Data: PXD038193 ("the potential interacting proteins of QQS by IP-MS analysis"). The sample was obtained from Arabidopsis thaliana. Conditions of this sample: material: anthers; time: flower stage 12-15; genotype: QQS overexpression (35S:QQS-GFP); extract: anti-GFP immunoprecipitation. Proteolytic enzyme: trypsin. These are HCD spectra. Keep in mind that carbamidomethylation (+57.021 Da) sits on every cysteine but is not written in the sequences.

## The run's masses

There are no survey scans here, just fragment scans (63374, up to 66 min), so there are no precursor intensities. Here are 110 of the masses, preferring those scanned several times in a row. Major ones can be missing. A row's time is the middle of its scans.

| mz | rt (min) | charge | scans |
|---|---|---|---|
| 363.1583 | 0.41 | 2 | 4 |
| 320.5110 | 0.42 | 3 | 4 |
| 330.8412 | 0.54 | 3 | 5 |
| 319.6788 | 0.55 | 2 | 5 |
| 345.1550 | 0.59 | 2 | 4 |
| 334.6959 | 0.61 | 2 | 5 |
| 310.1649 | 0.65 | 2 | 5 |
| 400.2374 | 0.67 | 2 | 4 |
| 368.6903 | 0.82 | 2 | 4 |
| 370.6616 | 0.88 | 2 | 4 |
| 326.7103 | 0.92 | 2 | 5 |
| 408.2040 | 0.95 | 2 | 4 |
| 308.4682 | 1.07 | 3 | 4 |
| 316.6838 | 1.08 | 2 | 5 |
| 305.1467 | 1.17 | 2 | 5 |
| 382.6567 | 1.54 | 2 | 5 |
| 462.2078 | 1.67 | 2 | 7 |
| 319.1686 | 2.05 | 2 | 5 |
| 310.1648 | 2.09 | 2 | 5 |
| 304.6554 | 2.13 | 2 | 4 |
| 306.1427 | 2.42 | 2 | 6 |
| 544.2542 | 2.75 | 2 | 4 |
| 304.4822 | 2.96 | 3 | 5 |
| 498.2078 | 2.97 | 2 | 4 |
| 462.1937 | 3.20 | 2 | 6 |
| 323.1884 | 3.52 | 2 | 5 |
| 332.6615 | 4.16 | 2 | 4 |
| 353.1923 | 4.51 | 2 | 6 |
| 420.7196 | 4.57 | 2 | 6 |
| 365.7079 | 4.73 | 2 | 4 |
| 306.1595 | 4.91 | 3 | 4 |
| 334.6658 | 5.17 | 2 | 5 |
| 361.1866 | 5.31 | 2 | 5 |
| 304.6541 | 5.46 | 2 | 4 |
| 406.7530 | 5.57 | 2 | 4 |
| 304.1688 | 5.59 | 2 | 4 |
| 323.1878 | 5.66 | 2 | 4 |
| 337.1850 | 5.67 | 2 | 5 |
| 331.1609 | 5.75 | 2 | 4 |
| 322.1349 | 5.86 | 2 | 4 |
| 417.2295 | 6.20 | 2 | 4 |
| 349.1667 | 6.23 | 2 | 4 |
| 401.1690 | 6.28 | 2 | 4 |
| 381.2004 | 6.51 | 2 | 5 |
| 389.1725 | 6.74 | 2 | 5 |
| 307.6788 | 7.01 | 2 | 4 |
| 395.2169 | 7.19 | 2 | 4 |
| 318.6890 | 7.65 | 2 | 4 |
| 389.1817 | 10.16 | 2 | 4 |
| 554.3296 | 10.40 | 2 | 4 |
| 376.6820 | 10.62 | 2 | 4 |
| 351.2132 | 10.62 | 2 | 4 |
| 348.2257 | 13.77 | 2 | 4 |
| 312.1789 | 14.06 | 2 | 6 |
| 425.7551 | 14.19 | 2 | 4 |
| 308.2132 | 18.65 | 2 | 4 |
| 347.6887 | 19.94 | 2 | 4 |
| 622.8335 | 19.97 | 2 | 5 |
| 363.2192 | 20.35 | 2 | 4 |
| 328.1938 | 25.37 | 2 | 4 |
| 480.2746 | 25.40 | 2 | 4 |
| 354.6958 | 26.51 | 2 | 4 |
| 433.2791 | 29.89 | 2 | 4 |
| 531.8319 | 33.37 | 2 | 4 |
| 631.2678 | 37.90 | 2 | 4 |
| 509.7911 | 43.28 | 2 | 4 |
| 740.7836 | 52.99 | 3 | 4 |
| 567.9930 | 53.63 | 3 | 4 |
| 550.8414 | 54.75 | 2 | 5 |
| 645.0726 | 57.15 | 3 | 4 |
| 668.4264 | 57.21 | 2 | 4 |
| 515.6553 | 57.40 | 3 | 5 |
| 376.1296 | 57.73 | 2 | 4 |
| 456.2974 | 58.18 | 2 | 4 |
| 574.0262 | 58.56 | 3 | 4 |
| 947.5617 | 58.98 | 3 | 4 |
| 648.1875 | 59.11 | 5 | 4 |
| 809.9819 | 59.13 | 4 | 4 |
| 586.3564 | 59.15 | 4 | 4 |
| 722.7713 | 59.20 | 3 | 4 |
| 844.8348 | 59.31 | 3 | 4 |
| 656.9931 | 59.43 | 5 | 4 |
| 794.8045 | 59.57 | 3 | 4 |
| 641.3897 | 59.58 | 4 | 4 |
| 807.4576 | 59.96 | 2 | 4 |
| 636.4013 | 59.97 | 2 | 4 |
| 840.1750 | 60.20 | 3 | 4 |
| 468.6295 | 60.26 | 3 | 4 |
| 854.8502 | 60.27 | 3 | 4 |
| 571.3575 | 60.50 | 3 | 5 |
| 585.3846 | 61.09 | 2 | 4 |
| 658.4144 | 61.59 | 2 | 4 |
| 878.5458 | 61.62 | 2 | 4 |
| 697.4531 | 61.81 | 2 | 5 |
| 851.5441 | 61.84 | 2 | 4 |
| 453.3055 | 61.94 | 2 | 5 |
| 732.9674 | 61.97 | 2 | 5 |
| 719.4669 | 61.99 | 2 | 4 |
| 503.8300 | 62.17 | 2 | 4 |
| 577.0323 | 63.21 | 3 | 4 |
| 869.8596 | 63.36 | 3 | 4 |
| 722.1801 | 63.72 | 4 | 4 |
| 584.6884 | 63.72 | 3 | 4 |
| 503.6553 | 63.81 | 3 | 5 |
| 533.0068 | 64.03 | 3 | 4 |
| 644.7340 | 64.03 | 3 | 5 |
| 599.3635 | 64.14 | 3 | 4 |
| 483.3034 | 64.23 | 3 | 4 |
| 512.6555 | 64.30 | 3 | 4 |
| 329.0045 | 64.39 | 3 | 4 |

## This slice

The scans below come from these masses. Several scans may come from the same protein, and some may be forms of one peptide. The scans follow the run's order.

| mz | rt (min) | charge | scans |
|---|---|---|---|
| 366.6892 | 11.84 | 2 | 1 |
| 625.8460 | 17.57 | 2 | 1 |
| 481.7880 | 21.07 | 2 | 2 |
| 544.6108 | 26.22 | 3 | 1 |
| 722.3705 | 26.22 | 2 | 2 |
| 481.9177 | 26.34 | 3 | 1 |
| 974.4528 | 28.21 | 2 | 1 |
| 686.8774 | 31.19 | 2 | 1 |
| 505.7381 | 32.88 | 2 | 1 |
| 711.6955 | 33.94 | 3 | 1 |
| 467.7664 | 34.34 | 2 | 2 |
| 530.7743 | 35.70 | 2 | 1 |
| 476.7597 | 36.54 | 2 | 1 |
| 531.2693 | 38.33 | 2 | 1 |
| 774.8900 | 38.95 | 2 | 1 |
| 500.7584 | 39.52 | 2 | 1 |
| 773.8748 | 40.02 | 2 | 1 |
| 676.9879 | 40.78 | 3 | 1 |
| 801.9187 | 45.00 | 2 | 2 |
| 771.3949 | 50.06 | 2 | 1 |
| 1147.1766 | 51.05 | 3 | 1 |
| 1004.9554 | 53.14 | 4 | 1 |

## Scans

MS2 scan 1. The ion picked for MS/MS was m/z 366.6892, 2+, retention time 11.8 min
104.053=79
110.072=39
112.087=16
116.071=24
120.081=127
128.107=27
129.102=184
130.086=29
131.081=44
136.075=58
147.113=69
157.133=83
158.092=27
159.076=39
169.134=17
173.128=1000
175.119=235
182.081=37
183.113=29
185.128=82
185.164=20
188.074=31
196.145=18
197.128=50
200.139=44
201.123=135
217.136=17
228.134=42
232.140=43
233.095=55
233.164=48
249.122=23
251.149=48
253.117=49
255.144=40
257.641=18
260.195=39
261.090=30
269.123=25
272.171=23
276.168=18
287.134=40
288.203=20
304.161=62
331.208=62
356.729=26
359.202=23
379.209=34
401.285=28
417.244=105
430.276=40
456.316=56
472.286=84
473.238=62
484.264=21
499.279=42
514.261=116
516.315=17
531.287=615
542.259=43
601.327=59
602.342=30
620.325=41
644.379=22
Fragment matches: -
Peptide candidates: no confident match

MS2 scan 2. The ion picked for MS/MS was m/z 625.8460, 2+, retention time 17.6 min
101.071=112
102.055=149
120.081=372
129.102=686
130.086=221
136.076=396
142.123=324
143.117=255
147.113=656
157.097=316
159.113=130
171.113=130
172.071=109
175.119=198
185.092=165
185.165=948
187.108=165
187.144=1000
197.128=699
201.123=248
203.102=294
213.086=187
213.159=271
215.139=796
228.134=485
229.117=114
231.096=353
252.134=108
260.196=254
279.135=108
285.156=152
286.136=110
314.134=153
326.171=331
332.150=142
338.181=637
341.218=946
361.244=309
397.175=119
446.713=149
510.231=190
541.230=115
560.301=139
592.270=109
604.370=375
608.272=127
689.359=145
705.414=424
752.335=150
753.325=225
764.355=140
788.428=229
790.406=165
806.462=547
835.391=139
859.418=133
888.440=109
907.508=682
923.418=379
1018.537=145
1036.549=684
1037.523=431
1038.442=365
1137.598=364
Fragment matches: [(147.113, "y1"), (260.196, "y2"), (361.244, "y3"), (604.370, "y6"), (705.414, "y7"), (806.462, "y8"), (907.508, "y9"), (1036.549, "y10"), (1137.598, "y11"), (215.139, "b2"), (129.102, "y1-H2O"), (130.086, "y1-NH3"), (1018.537, "y10-H2O"), (560.301, "y11-H2O++"), (197.128, "b2-H2O"), (326.171, "b3-H2O"), (187.144, "a2"), (102.055, "immonium E")]
Peptide candidates:
  ITETTTGSVTLK	99%
Source protein: Argininosuccinate synthase, chloroplastic (At4g24830, Q9SZX3)

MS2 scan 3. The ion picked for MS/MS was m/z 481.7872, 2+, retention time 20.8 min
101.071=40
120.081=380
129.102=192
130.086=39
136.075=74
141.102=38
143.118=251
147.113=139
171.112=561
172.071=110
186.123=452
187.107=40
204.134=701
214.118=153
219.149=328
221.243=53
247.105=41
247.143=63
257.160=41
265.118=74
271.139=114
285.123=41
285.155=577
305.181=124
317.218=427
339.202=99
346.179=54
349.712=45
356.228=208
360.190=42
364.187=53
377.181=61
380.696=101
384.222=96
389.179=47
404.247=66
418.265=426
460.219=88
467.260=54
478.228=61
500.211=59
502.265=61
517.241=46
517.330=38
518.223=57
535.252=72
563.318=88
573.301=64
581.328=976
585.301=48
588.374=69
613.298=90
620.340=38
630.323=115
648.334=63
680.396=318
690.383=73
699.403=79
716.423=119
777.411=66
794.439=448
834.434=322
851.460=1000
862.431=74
Fragment matches: [(147.113, "y1"), (204.134, "y2"), (305.181, "y3"), (404.247, "y4"), (517.330, "y5"), (588.374, "y6"), (716.423, "y7"), (247.143, "b2"), (129.102, "y1-H2O"), (130.086, "y1-NH3"), (186.123, "y2-H2O"), (187.107, "y2-NH3"), (699.403, "y7-NH3"), (349.712, "y7-H2O++"), (219.149, "a2"), (101.071, "immonium Q"), (120.081, "immonium F")]
Peptide candidates:
  FVQAIVTGK	99%
Source protein: Chlorophyll a-b binding protein 2.4, chloroplastic (LHCB2.4, Q9XF87) (or a close relative)

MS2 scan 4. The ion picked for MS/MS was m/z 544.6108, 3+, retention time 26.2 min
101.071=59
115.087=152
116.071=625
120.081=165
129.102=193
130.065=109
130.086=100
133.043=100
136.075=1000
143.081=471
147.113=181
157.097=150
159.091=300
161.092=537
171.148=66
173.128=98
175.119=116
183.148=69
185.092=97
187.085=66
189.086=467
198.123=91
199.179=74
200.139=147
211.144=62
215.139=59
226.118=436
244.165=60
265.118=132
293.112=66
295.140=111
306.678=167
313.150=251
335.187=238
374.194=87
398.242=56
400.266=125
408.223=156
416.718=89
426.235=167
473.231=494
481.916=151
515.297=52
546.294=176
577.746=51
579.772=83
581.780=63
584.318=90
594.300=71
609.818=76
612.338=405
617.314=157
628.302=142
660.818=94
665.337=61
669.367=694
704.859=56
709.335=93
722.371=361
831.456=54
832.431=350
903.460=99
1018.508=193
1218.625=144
Fragment matches: [(147.113, "y1"), (244.165, "y2"), (400.266, "y3"), (515.297, "y4"), (306.678, "y5++"), (669.367, "y6"), (335.187, "y6++"), (832.431, "y7"), (416.718, "y7++"), (1018.508, "y8"), (1218.625, "y10"), (609.818, "y10++"), (722.371, "y12++"), (481.916, "y12+++"), (189.086, "b2"), (129.102, "y1-H2O"), (130.086, "y1-NH3"), (665.337, "y11-NH3++"), (161.092, "a2"), (198.123, "PQ-CO internal"), (226.118, "PQ internal"), (295.140, "PQS-H2O internal"), (313.150, "PQS internal"), (426.235, "PQSI internal"), (101.071, "immonium Q"), (136.075, "immonium Y"), (159.091, "immonium W")]
Peptide candidates:
  STPQSIWYGPDRPK	99%
Source protein: Chlorophyll a-b binding protein 2.4, chloroplastic (LHCB2.4, Q9XF87) (or a close relative)

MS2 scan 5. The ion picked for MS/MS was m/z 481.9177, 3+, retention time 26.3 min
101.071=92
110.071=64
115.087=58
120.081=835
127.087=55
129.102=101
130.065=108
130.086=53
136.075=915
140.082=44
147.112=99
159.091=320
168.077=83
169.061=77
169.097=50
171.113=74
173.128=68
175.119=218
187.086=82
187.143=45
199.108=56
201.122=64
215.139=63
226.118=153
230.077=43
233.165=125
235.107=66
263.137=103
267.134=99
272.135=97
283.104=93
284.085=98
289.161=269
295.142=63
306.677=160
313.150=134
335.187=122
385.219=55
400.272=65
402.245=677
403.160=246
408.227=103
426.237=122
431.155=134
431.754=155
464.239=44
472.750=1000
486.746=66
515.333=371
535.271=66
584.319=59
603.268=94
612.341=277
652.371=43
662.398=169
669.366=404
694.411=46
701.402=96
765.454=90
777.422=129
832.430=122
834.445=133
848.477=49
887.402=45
Against scan 4, this peptide measures about 188.08 Da lighter. Recurring here: that scan's y1, y5++, y6, y6++ and y7.
Fragment matches: [(147.112, "y1"), (612.341, "y5"), (306.677, "y5++"), (669.366, "y6"), (335.187, "y6++"), (832.430, "y7"), (226.118, "b2"), (313.150, "b3"), (426.237, "b4"), (129.102, "y1-H2O"), (130.086, "y1-NH3"), (295.142, "b3-H2O"), (408.227, "b4-H2O"), (101.071, "immonium Q"), (136.075, "immonium Y"), (159.091, "immonium W")]
Peptide candidates:
  PQSIWYGPDRPK	99%
Source protein: Chlorophyll a-b binding protein 2.4, chloroplastic (LHCB2.4, Q9XF87) (or a close relative)

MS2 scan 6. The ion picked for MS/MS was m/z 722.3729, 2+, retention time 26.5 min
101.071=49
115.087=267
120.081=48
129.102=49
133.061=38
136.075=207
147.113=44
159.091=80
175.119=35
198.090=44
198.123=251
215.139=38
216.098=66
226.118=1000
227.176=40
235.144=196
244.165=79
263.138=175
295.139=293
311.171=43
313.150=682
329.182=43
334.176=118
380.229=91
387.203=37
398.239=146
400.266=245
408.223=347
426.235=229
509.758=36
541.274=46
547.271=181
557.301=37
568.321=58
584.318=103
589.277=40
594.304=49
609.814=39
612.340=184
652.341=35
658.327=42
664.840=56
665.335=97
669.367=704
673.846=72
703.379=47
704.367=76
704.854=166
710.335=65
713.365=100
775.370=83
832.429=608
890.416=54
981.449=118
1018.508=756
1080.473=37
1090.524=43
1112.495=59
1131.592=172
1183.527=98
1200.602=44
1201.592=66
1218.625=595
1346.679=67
Same neutral mass as scan 5, in a different charge state and at about the same time. Recurring here: that scan's b2, b3, b4, y1, y5, y6 and y7.
Fragment matches: [(147.113, "y1"), (244.165, "y2"), (400.266, "y3"), (612.340, "y5"), (669.367, "y6"), (832.429, "y7"), (1018.508, "y8"), (509.758, "y8++"), (1131.592, "y9"), (1218.625, "y10"), (609.814, "y10++"), (1346.679, "y11"), (673.846, "y11++"), (226.118, "b2"), (313.150, "b3"), (426.235, "b4"), (775.370, "b6"), (129.102, "y1-H2O"), (652.341, "y6-NH3"), (1201.592, "y10-NH3"), (664.840, "y11-H2O++"), (665.335, "y11-NH3++"), (295.139, "b3-H2O"), (408.223, "b4-H2O"), (594.304, "b5-H2O"), (198.123, "a2"), (398.239, "a4"), (713.365, "precursor-H2O++"), (216.098, "QS internal"), (311.171, "QSI-H2O internal"), (329.182, "QSI internal"), (387.203, "SIW internal"), (101.071, "immonium Q"), (136.075, "immonium Y"), (159.091, "immonium W")]
Peptide candidates:
  PQSIWYGPDRPK	99%
Source protein: Chlorophyll a-b binding protein 2.4, chloroplastic (LHCB2.4, Q9XF87) (or a close relative)

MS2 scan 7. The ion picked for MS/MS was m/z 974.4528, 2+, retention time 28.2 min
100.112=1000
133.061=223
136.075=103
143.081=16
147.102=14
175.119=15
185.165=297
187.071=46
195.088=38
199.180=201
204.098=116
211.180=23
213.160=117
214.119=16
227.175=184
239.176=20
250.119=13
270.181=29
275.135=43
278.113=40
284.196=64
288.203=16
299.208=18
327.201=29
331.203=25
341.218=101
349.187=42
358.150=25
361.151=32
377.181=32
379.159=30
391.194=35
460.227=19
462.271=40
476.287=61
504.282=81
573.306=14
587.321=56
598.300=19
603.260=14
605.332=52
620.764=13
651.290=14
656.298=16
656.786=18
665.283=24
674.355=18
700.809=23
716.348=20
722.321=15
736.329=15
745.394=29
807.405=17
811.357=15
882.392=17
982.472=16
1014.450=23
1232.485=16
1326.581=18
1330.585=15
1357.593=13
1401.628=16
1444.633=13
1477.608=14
Fragment matches: -
Peptide candidates: no peptide assigned

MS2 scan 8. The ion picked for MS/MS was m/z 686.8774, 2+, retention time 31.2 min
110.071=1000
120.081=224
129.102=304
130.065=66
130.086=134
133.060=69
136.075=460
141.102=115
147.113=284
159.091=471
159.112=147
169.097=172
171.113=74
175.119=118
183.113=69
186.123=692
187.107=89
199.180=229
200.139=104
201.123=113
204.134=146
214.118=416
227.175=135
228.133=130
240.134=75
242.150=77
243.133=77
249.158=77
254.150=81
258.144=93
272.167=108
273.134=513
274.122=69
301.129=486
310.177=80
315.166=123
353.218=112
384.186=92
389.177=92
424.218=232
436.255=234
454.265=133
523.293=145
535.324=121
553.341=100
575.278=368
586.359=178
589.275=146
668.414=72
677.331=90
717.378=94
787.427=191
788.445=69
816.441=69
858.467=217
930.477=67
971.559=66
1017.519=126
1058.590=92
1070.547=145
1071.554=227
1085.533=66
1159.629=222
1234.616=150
Fragment matches: [(147.113, "y1"), (575.278, "y5"), (787.427, "y7"), (858.467, "y8"), (971.559, "y9"), (1058.590, "y10"), (1159.629, "y11"), (214.118, "b2"), (315.166, "b3"), (129.102, "y1-H2O"), (130.086, "y1-NH3"), (258.144, "y2-NH3"), (384.186, "b4-H2O"), (186.123, "a2")]
Peptide candidates:
  NVTSLAVLGENQK	99%
Source protein: Actin-interacting protein 1-1 (AIP1-1, Q9ZU34)

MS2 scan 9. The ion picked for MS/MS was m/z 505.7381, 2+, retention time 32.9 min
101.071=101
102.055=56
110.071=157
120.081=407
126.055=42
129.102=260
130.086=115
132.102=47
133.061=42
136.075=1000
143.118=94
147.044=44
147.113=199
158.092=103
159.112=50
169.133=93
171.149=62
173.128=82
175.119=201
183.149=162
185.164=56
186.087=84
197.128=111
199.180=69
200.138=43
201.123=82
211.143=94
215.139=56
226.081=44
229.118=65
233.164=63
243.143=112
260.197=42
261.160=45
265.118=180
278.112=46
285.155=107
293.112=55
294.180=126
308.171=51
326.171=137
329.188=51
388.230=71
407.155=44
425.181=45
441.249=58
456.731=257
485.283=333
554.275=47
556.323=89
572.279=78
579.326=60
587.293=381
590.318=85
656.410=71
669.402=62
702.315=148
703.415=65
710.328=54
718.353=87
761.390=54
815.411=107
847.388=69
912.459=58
Fragment matches: [(147.113, "y1"), (294.180, "y2"), (441.249, "y3"), (718.353, "y5"), (847.388, "y6"), (293.112, "b2"), (407.155, "b3"), (129.102, "y1-H2O"), (130.086, "y1-NH3"), (265.118, "a2"), (425.181, "NYF internal"), (102.055, "immonium E"), (120.081, "immonium F"), (136.075, "immonium Y")]
Peptide candidates:
  YENYFFK	90%
Source protein: Signal transducer, putative (DUF3550/UPF0682) (At3g03570, F4J153)

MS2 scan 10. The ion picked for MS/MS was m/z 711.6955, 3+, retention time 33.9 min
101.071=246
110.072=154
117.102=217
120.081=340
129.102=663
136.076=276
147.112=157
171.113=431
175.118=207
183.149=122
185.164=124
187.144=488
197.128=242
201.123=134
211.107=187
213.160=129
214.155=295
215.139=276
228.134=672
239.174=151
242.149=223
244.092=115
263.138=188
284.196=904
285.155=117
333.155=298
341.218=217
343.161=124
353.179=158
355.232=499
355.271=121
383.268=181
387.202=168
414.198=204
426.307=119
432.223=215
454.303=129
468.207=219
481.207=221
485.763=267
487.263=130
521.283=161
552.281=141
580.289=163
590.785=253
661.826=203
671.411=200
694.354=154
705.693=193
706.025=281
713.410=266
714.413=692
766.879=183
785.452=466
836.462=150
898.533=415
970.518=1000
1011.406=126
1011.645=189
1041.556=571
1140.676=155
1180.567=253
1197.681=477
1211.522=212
Fragment matches: [(175.118, "y1"), (836.462, "y8"), (487.263, "y9++"), (580.289, "y11++"), (661.826, "y12++"), (242.149, "b2"), (766.879, "y14-NH3++"), (353.179, "b3-NH3"), (468.207, "b4-NH3"), (694.354, "b6-H2O"), (101.071, "a1"), (214.155, "a2"), (705.693, "precursor-H2O+++"), (706.025, "precursor-NH3+++"), (110.072, "immonium H"), (136.076, "immonium Y")]
Peptide candidates:
  QLQDVQVYGEHGYAVTVAR	90%
Source protein: Actin-interacting protein 1-1 (AIP1-1, Q9ZU34)

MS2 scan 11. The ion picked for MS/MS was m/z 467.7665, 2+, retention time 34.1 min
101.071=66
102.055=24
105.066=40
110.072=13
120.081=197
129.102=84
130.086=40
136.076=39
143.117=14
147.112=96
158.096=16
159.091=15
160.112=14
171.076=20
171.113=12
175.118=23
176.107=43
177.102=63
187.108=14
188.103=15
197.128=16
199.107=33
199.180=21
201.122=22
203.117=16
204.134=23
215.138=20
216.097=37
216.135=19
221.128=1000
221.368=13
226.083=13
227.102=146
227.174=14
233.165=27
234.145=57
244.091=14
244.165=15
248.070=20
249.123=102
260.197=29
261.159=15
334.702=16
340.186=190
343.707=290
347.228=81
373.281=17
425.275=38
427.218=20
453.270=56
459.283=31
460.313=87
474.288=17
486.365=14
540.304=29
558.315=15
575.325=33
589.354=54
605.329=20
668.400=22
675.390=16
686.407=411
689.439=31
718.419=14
Fragment matches: [(147.112, "y1"), (234.145, "y2"), (347.228, "y3"), (460.313, "y4"), (589.354, "y5"), (686.407, "y6"), (343.707, "y6++"), (249.123, "b2"), (129.102, "y1-H2O"), (130.086, "y1-NH3"), (216.135, "y2-H2O"), (668.400, "y6-H2O"), (334.702, "y6-H2O++"), (221.128, "a2"), (199.107, "PE-CO internal"), (199.180, "IL-CO internal"), (201.122, "LS internal"), (227.102, "PE internal"), (227.174, "IL internal"), (340.186, "PEI internal"), (453.270, "PEIL internal"), (540.304, "PEILS internal"), (102.055, "immonium E"), (120.081, "immonium F")]
Peptide candidates:
  TFPEILSK	99%
Source protein: Chlorophyll a-b binding protein 2.4, chloroplastic (LHCB2.4, Q9XF87) (or a close relative)

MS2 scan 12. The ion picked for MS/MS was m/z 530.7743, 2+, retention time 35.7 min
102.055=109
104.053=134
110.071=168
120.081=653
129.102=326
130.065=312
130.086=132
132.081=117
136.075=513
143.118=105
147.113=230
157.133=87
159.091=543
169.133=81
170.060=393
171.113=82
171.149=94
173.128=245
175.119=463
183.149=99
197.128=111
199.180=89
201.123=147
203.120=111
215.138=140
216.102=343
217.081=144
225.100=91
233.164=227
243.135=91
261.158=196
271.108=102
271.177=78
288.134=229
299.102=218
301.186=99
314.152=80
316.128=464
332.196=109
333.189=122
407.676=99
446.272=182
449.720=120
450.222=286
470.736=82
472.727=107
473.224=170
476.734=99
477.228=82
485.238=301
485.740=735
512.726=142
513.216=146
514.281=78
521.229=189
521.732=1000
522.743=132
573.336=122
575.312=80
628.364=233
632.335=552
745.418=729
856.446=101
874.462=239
Fragment matches: [(175.119, "y1"), (333.189, "y3"), (446.272, "y4"), (575.312, "y5"), (632.335, "y6"), (745.418, "y7"), (874.462, "y8"), (316.128, "b2"), (856.446, "y8-H2O"), (288.134, "a2"), (102.055, "immonium E"), (159.091, "immonium W")]
Peptide candidates:
  WEIGEIASR	99%
Source protein: Signal transducer, putative (DUF3550/UPF0682) (At3g03570, F4J153)

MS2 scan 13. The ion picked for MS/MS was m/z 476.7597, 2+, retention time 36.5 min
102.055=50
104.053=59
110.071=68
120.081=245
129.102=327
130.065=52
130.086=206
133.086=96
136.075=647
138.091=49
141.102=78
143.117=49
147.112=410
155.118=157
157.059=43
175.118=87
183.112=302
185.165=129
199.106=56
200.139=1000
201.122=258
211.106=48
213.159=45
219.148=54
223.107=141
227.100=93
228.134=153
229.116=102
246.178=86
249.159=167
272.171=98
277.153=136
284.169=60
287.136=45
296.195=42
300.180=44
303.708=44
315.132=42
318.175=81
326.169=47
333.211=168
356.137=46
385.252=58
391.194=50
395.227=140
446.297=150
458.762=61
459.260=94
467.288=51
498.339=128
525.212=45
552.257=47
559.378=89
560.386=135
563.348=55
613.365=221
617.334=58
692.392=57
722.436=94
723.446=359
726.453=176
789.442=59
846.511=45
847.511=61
Fragment matches: [(147.112, "y1"), (563.348, "y5"), (692.392, "y6"), (789.442, "y7"), (395.227, "y7++"), (129.102, "y1-H2O"), (130.086, "y1-NH3"), (277.153, "y2-NH3"), (326.169, "PEV internal"), (102.055, "immonium E"), (120.081, "immonium F"), (136.075, "immonium Y")]
Peptide candidates:
  YPEVLGFK	98%
Source protein: Transcription termination factor MTERF4, chloroplastic (MTERF4, Q9ZT96)
Probable second peptide in the scan: NLYIISVK (2+, m/z 475.29): b2 228.134, y2 246.178, y3 333.211, b3 391.194, y4 446.297, y5 559.378, y6 722.436

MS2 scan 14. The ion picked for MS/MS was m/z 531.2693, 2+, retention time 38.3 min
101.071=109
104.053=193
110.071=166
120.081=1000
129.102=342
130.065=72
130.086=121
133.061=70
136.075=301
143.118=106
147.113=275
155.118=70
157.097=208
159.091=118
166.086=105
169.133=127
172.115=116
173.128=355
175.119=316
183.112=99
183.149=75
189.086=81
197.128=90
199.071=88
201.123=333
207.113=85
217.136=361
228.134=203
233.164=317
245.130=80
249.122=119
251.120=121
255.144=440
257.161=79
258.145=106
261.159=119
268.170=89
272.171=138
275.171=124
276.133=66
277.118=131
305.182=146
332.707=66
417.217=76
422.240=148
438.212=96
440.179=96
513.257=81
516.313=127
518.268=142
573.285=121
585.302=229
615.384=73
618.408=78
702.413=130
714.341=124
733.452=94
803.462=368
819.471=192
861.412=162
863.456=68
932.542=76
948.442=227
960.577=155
Fragment matches: [(147.113, "y1"), (275.171, "y2"), (422.240, "y3"), (585.302, "y4"), (714.341, "y5"), (861.412, "y6"), (948.442, "y7"), (201.123, "b2"), (129.102, "y1-H2O"), (130.086, "y1-NH3"), (257.161, "y2-H2O"), (258.145, "y2-NH3"), (183.112, "b2-H2O"), (173.128, "a2"), (440.179, "FEY internal"), (101.071, "immonium Q"), (120.081, "immonium F"), (136.075, "immonium Y")]
Peptide candidates:
  LSFEYFQK	99%
Source protein: Transcription termination factor MTERF4, chloroplastic (MTERF4, Q9ZT96)

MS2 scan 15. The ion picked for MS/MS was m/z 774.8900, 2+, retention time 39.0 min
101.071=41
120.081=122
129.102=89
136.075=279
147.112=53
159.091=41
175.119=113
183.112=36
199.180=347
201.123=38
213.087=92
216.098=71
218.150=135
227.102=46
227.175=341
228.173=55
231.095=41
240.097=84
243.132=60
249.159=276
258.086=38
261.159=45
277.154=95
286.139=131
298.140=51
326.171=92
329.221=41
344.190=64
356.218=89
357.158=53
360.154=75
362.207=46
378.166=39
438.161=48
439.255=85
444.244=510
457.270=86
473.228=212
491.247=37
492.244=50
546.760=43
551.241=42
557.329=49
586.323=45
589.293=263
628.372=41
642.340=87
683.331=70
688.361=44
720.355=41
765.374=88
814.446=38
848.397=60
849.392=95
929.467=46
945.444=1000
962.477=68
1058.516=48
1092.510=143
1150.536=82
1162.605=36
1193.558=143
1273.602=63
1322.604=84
Fragment matches: [(175.119, "y1"), (492.244, "y4"), (589.293, "y5"), (688.361, "y6"), (848.397, "y7"), (945.444, "y8"), (473.228, "y8++"), (1092.510, "y9"), (546.760, "y9++"), (1193.558, "y10"), (1322.604, "y11"), (227.175, "b2"), (356.218, "b3"), (457.270, "b4"), (439.255, "b4-H2O"), (586.323, "b5-H2O"), (199.180, "a2"), (243.132, "LE internal"), (286.139, "PST internal"), (357.158, "PCV internal"), (360.154, "ETF-H2O internal"), (378.166, "ETF internal"), (491.247, "LETF internal"), (120.081, "immonium F")]
Peptide candidates:
  LLETFPCVPSTER	99%
Source protein: Actin-interacting protein 1-1 (AIP1-1, Q9ZU34)
Probable second peptide in the scan: YLSQEDWAIPEAK (2+, m/z 775.38): y1 147.112, y2 218.150, b2 277.154, y4 444.244, y5 557.329, y7 814.446, y8 929.467, y9 1058.516, y11 1273.602

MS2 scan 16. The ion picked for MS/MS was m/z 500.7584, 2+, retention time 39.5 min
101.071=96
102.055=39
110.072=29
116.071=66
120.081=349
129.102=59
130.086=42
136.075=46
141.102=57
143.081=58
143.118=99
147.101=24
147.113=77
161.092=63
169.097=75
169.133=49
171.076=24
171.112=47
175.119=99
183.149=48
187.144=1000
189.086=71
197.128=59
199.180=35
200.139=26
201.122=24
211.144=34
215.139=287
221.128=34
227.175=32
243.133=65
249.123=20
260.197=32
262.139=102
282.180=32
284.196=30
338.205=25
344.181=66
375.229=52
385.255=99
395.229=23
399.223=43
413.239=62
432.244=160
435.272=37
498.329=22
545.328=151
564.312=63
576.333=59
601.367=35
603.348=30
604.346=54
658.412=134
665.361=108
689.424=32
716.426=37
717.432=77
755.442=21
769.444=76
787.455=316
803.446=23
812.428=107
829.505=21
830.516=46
Fragment matches: [(175.119, "y1"), (435.272, "y3"), (564.312, "y4"), (665.361, "y5"), (812.428, "y6"), (189.086, "b2"), (171.076, "b2-H2O"), (161.092, "a2"), (102.055, "immonium E"), (120.081, "immonium F")]
Peptide candidates:
  STFTEFLR	98%
Source protein: Transcription termination factor MTERF4, chloroplastic (MTERF4, Q9ZT96)
Probable second peptide in the scan: TLEILGIDK (2+, m/z 501.30): y1 147.113, b2 215.139, y2 262.139, b3 344.181, y4 432.244, y5 545.328, y6 658.412, y7 787.455

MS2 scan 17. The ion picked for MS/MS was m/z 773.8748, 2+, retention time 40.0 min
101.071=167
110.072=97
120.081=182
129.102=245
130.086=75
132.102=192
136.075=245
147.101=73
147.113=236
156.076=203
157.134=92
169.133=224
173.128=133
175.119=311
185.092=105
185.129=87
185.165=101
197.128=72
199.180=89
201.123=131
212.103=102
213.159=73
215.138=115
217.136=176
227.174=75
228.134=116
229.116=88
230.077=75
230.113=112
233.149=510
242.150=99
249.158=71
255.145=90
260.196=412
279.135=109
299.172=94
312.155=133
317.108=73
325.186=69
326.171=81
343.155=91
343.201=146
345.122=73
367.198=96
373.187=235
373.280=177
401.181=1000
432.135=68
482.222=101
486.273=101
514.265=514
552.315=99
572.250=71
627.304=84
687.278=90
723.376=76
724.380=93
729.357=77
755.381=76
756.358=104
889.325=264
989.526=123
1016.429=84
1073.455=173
Fragment matches: [(132.102, "y1"), (233.149, "y2"), (185.129, "b2"), (1073.455, "b10"), (215.138, "y2-H2O"), (343.201, "y3-H2O"), (157.134, "a2"), (101.071, "immonium Q")]
Peptide candidates:
  IAPSCLNDSDIQTL	90%
Source protein: Glucuronokinase 1 (GLCAK1, Q93ZC9)

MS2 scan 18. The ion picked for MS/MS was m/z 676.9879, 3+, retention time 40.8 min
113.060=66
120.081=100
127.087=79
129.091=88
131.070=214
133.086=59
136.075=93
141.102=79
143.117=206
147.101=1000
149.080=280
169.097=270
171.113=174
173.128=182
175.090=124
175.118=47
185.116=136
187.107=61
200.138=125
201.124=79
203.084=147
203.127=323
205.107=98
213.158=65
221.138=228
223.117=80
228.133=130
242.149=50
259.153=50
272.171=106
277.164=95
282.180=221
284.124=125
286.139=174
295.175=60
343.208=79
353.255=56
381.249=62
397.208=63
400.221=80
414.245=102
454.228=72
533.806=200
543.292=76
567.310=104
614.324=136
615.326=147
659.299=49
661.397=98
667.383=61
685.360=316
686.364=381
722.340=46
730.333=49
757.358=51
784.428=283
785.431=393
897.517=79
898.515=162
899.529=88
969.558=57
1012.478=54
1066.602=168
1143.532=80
Fragment matches: [(659.299, "y6"), (730.333, "y7"), (1143.532, "y12"), (757.358, "y16++"), (203.084, "b2"), (187.107, "y2-NH3"), (175.090, "a2")]
Peptide candidates:
  AMVDVAAEVGADAVAHGCTGK	90%
Source protein: Argininosuccinate synthase, chloroplastic (At4g24830, Q9SZX3)

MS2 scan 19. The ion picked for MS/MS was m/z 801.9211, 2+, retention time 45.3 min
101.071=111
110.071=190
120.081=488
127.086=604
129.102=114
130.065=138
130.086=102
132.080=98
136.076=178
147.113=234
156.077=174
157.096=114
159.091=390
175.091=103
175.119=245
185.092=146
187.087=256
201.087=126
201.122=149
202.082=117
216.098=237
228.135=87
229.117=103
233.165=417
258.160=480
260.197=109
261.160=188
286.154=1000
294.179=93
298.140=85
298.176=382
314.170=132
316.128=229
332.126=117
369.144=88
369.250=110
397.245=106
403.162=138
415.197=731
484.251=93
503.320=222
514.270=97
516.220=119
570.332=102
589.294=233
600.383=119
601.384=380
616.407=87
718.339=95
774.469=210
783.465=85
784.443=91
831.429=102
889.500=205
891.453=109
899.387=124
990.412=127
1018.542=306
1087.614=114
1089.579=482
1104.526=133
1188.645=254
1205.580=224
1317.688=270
Fragment matches: [(147.113, "y1"), (260.197, "y2"), (503.320, "y5"), (616.407, "y6"), (774.469, "y8"), (889.500, "y9"), (1018.542, "y10"), (1089.579, "y11"), (1188.645, "y12"), (1317.688, "y13"), (286.154, "b2"), (415.197, "b3"), (514.270, "b4"), (129.102, "y1-H2O"), (130.086, "y1-NH3"), (258.160, "a2"), (159.091, "immonium W")]
Peptide candidates:
  VWEVAEDGTIGSVIK	99%
Source protein: Actin-interacting protein 1-1 (AIP1-1, Q9ZU34)

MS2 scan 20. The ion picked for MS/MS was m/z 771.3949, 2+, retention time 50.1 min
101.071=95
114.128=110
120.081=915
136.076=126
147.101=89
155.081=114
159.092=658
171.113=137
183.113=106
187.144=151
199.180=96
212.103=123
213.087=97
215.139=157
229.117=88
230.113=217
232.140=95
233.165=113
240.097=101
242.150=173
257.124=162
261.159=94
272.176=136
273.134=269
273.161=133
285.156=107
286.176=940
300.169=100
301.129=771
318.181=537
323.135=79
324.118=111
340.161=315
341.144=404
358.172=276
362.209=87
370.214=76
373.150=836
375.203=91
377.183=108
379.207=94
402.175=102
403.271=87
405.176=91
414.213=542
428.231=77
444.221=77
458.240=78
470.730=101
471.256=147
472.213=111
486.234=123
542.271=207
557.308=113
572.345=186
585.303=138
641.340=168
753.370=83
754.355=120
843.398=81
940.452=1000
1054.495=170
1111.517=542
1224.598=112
Fragment matches: [(232.140, "y2"), (379.207, "y3"), (542.271, "y4"), (641.340, "y5"), (843.398, "y7"), (940.452, "y8"), (470.730, "y8++"), (1054.495, "y9"), (1111.517, "y10"), (1224.598, "y11"), (171.113, "b2"), (318.181, "b3"), (300.169, "b3-H2O"), (585.303, "b6-NH3"), (285.156, "LGN internal"), (375.203, "GFLG internal"), (120.081, "immonium F"), (136.076, "immonium Y")]
Peptide candidates:
  IGFLGNPSDVYFGR	99%
Source protein: Glucuronokinase 1 (GLCAK1, Q93ZC9) (or a close relative)

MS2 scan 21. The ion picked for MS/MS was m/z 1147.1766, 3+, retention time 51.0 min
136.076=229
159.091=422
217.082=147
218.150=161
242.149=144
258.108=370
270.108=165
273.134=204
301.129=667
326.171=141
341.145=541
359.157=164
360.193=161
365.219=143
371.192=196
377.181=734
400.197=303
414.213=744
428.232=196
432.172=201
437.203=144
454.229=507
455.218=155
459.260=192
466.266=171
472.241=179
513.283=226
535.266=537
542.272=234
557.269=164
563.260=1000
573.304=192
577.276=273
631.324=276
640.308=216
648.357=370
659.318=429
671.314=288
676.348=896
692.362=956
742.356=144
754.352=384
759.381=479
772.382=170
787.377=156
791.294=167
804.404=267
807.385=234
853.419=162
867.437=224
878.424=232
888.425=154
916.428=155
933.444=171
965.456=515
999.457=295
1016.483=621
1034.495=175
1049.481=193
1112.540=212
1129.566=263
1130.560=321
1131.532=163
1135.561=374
Fragment matches: [(218.150, "y2"), (365.219, "y3"), (466.266, "y4"), (692.362, "y6"), (807.385, "y7"), (878.424, "y8"), (965.456, "y9"), (1135.561, "y11"), (1049.481, "y20++"), (217.082, "b2"), (432.172, "b4"), (242.149, "AGL internal"), (270.108, "PGD internal"), (136.076, "immonium Y"), (159.091, "immonium W")]
Peptide candidates:
  SENTPSYLTGEYPGDYGWDTAGLSADPETFAK	90%
Source protein: Chlorophyll a-b binding protein 2.4, chloroplastic (LHCB2.4, Q9XF87) (or a close relative)

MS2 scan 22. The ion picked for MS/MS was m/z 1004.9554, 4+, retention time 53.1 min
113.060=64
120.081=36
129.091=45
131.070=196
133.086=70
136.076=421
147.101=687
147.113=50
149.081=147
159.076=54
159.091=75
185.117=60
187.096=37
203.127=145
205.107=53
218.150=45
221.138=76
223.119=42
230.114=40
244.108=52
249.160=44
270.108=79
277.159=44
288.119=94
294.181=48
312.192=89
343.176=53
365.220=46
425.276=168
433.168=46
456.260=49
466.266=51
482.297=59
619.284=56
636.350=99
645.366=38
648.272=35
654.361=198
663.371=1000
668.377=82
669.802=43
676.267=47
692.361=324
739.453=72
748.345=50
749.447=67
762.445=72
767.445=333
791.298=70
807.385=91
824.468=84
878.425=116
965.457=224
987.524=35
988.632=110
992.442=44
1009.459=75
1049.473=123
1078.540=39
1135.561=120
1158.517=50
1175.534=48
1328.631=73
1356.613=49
Compared with scan 21, this peptide measures about 577.28 Da heavier. Shared peaks include scan 21's y3, y4, y6, y7, y8, y9, y11 and y20++. Moved by the same mass: scan 21's b4 to 1009.459 (b9 here).
Fragment matches: [(147.113, "y1"), (218.150, "y2"), (365.220, "y3"), (466.266, "y4"), (692.361, "y6"), (807.385, "y7"), (878.425, "y8"), (965.457, "y9"), (1078.540, "y10"), (1135.561, "y11"), (1049.473, "y20++"), (1009.459, "b9"), (1356.613, "b12"), (992.442, "b9-NH3"), (1175.534, "b11-H2O"), (249.160, "a2"), (230.114, "TAG internal"), (270.108, "PGD internal"), (288.119, "TGE internal"), (120.081, "immonium F"), (136.076, "immonium Y"), (159.091, "immonium W")]
Peptide candidates:
  YLGPFSENTPSYLTGEYPGDYGWDTAGLSADPETFAK	90%
Source protein: Chlorophyll a-b binding protein 2.4, chloroplastic (LHCB2.4, Q9XF87) (or a close relative)

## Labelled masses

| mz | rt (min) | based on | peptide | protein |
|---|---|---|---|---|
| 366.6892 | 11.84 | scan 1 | unknown | - |
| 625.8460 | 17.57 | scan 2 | ITETTTGSVTLK | At4g24830 |
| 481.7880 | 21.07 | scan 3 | FVQAIVTGK | LHCB2.4 (or a close relative) |
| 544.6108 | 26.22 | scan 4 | STPQSIWYGPDRPK | LHCB2.4 (or a close relative) |
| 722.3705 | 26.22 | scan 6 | PQSIWYGPDRPK | LHCB2.4 (or a close relative) |
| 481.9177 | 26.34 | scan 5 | PQSIWYGPDRPK | LHCB2.4 (or a close relative) |
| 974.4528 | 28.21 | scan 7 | unknown | - |
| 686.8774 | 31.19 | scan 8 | NVTSLAVLGENQK | AIP1-1 |
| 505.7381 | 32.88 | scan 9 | YENYFFK | Signal transducer, putative (DUF3550/UPF0682) (F4J153) |
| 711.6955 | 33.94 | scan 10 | QLQDVQVYGEHGYAVTVAR | AIP1-1 |
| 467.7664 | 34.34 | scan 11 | TFPEILSK | LHCB2.4 (or a close relative) |
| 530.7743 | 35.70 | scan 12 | WEIGEIASR | Signal transducer, putative (DUF3550/UPF0682) (F4J153) |
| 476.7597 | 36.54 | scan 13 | YPEVLGFK | MTERF4 |
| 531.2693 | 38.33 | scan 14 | LSFEYFQK | MTERF4 |
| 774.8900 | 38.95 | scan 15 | LLETFPCVPSTER | AIP1-1 |
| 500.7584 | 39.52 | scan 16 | STFTEFLR | MTERF4 |
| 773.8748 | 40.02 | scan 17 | IAPSCLNDSDIQTL | GLCAK1 |
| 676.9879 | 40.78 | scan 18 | AMVDVAAEVGADAVAHGCTGK | At4g24830 |
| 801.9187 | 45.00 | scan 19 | VWEVAEDGTIGSVIK | AIP1-1 |
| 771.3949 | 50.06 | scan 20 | IGFLGNPSDVYFGR | GLCAK1 (or a close relative) |
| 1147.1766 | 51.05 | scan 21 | SENTPSYLTGEYPGDYGWDTAGLSADPETFAK | LHCB2.4 (or a close relative) |
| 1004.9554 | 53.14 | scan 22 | YLGPFSENTPSYLTGEYPGDYGWDTAGLSADPETFAK | LHCB2.4 (or a close relative) |

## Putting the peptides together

- Scans 2 and 18: 2 peptides of Argininosuccinate synthase, chloroplastic (At4g24830, Q9SZX3). These scans cover residues 195-215 and 426-437 of its 494 residues.
- Scans 3, 4, 5, 6, 11, 21 and 22: 6 peptides of Chlorophyll a-b binding protein 2.4, chloroplastic (LHCB2.4, Q9XF87). These scans cover residues 44-94, 114-121 and 229-237 of its 266 residues. Each could also come from a close relative.
- Scans 8, 10, 15 and 19: 4 peptides of Actin-interacting protein 1-1 (AIP1-1, Q9ZU34). These scans cover residues 4-16, 46-64, 259-273 and 327-339 of its 611 residues.
- Scans 9 and 12: 2 peptides of Signal transducer, putative (DUF3550/UPF0682) (At3g03570, F4J153). These scans cover residues 42-48 and 75-83 of its 607 residues.
- Scans 13, 14 and 16: 3 peptides of Transcription termination factor MTERF4, chloroplastic (MTERF4, Q9ZT96). These scans cover residues 194-201, 239-246 and 432-439 of its 541 residues.
- Scans 17 and 20: 2 peptides of Glucuronokinase 1 (GLCAK1, Q93ZC9). These scans cover residues 25-38 and 349-362 of its 362 residues. 1 of the peptides could also come from a close relative.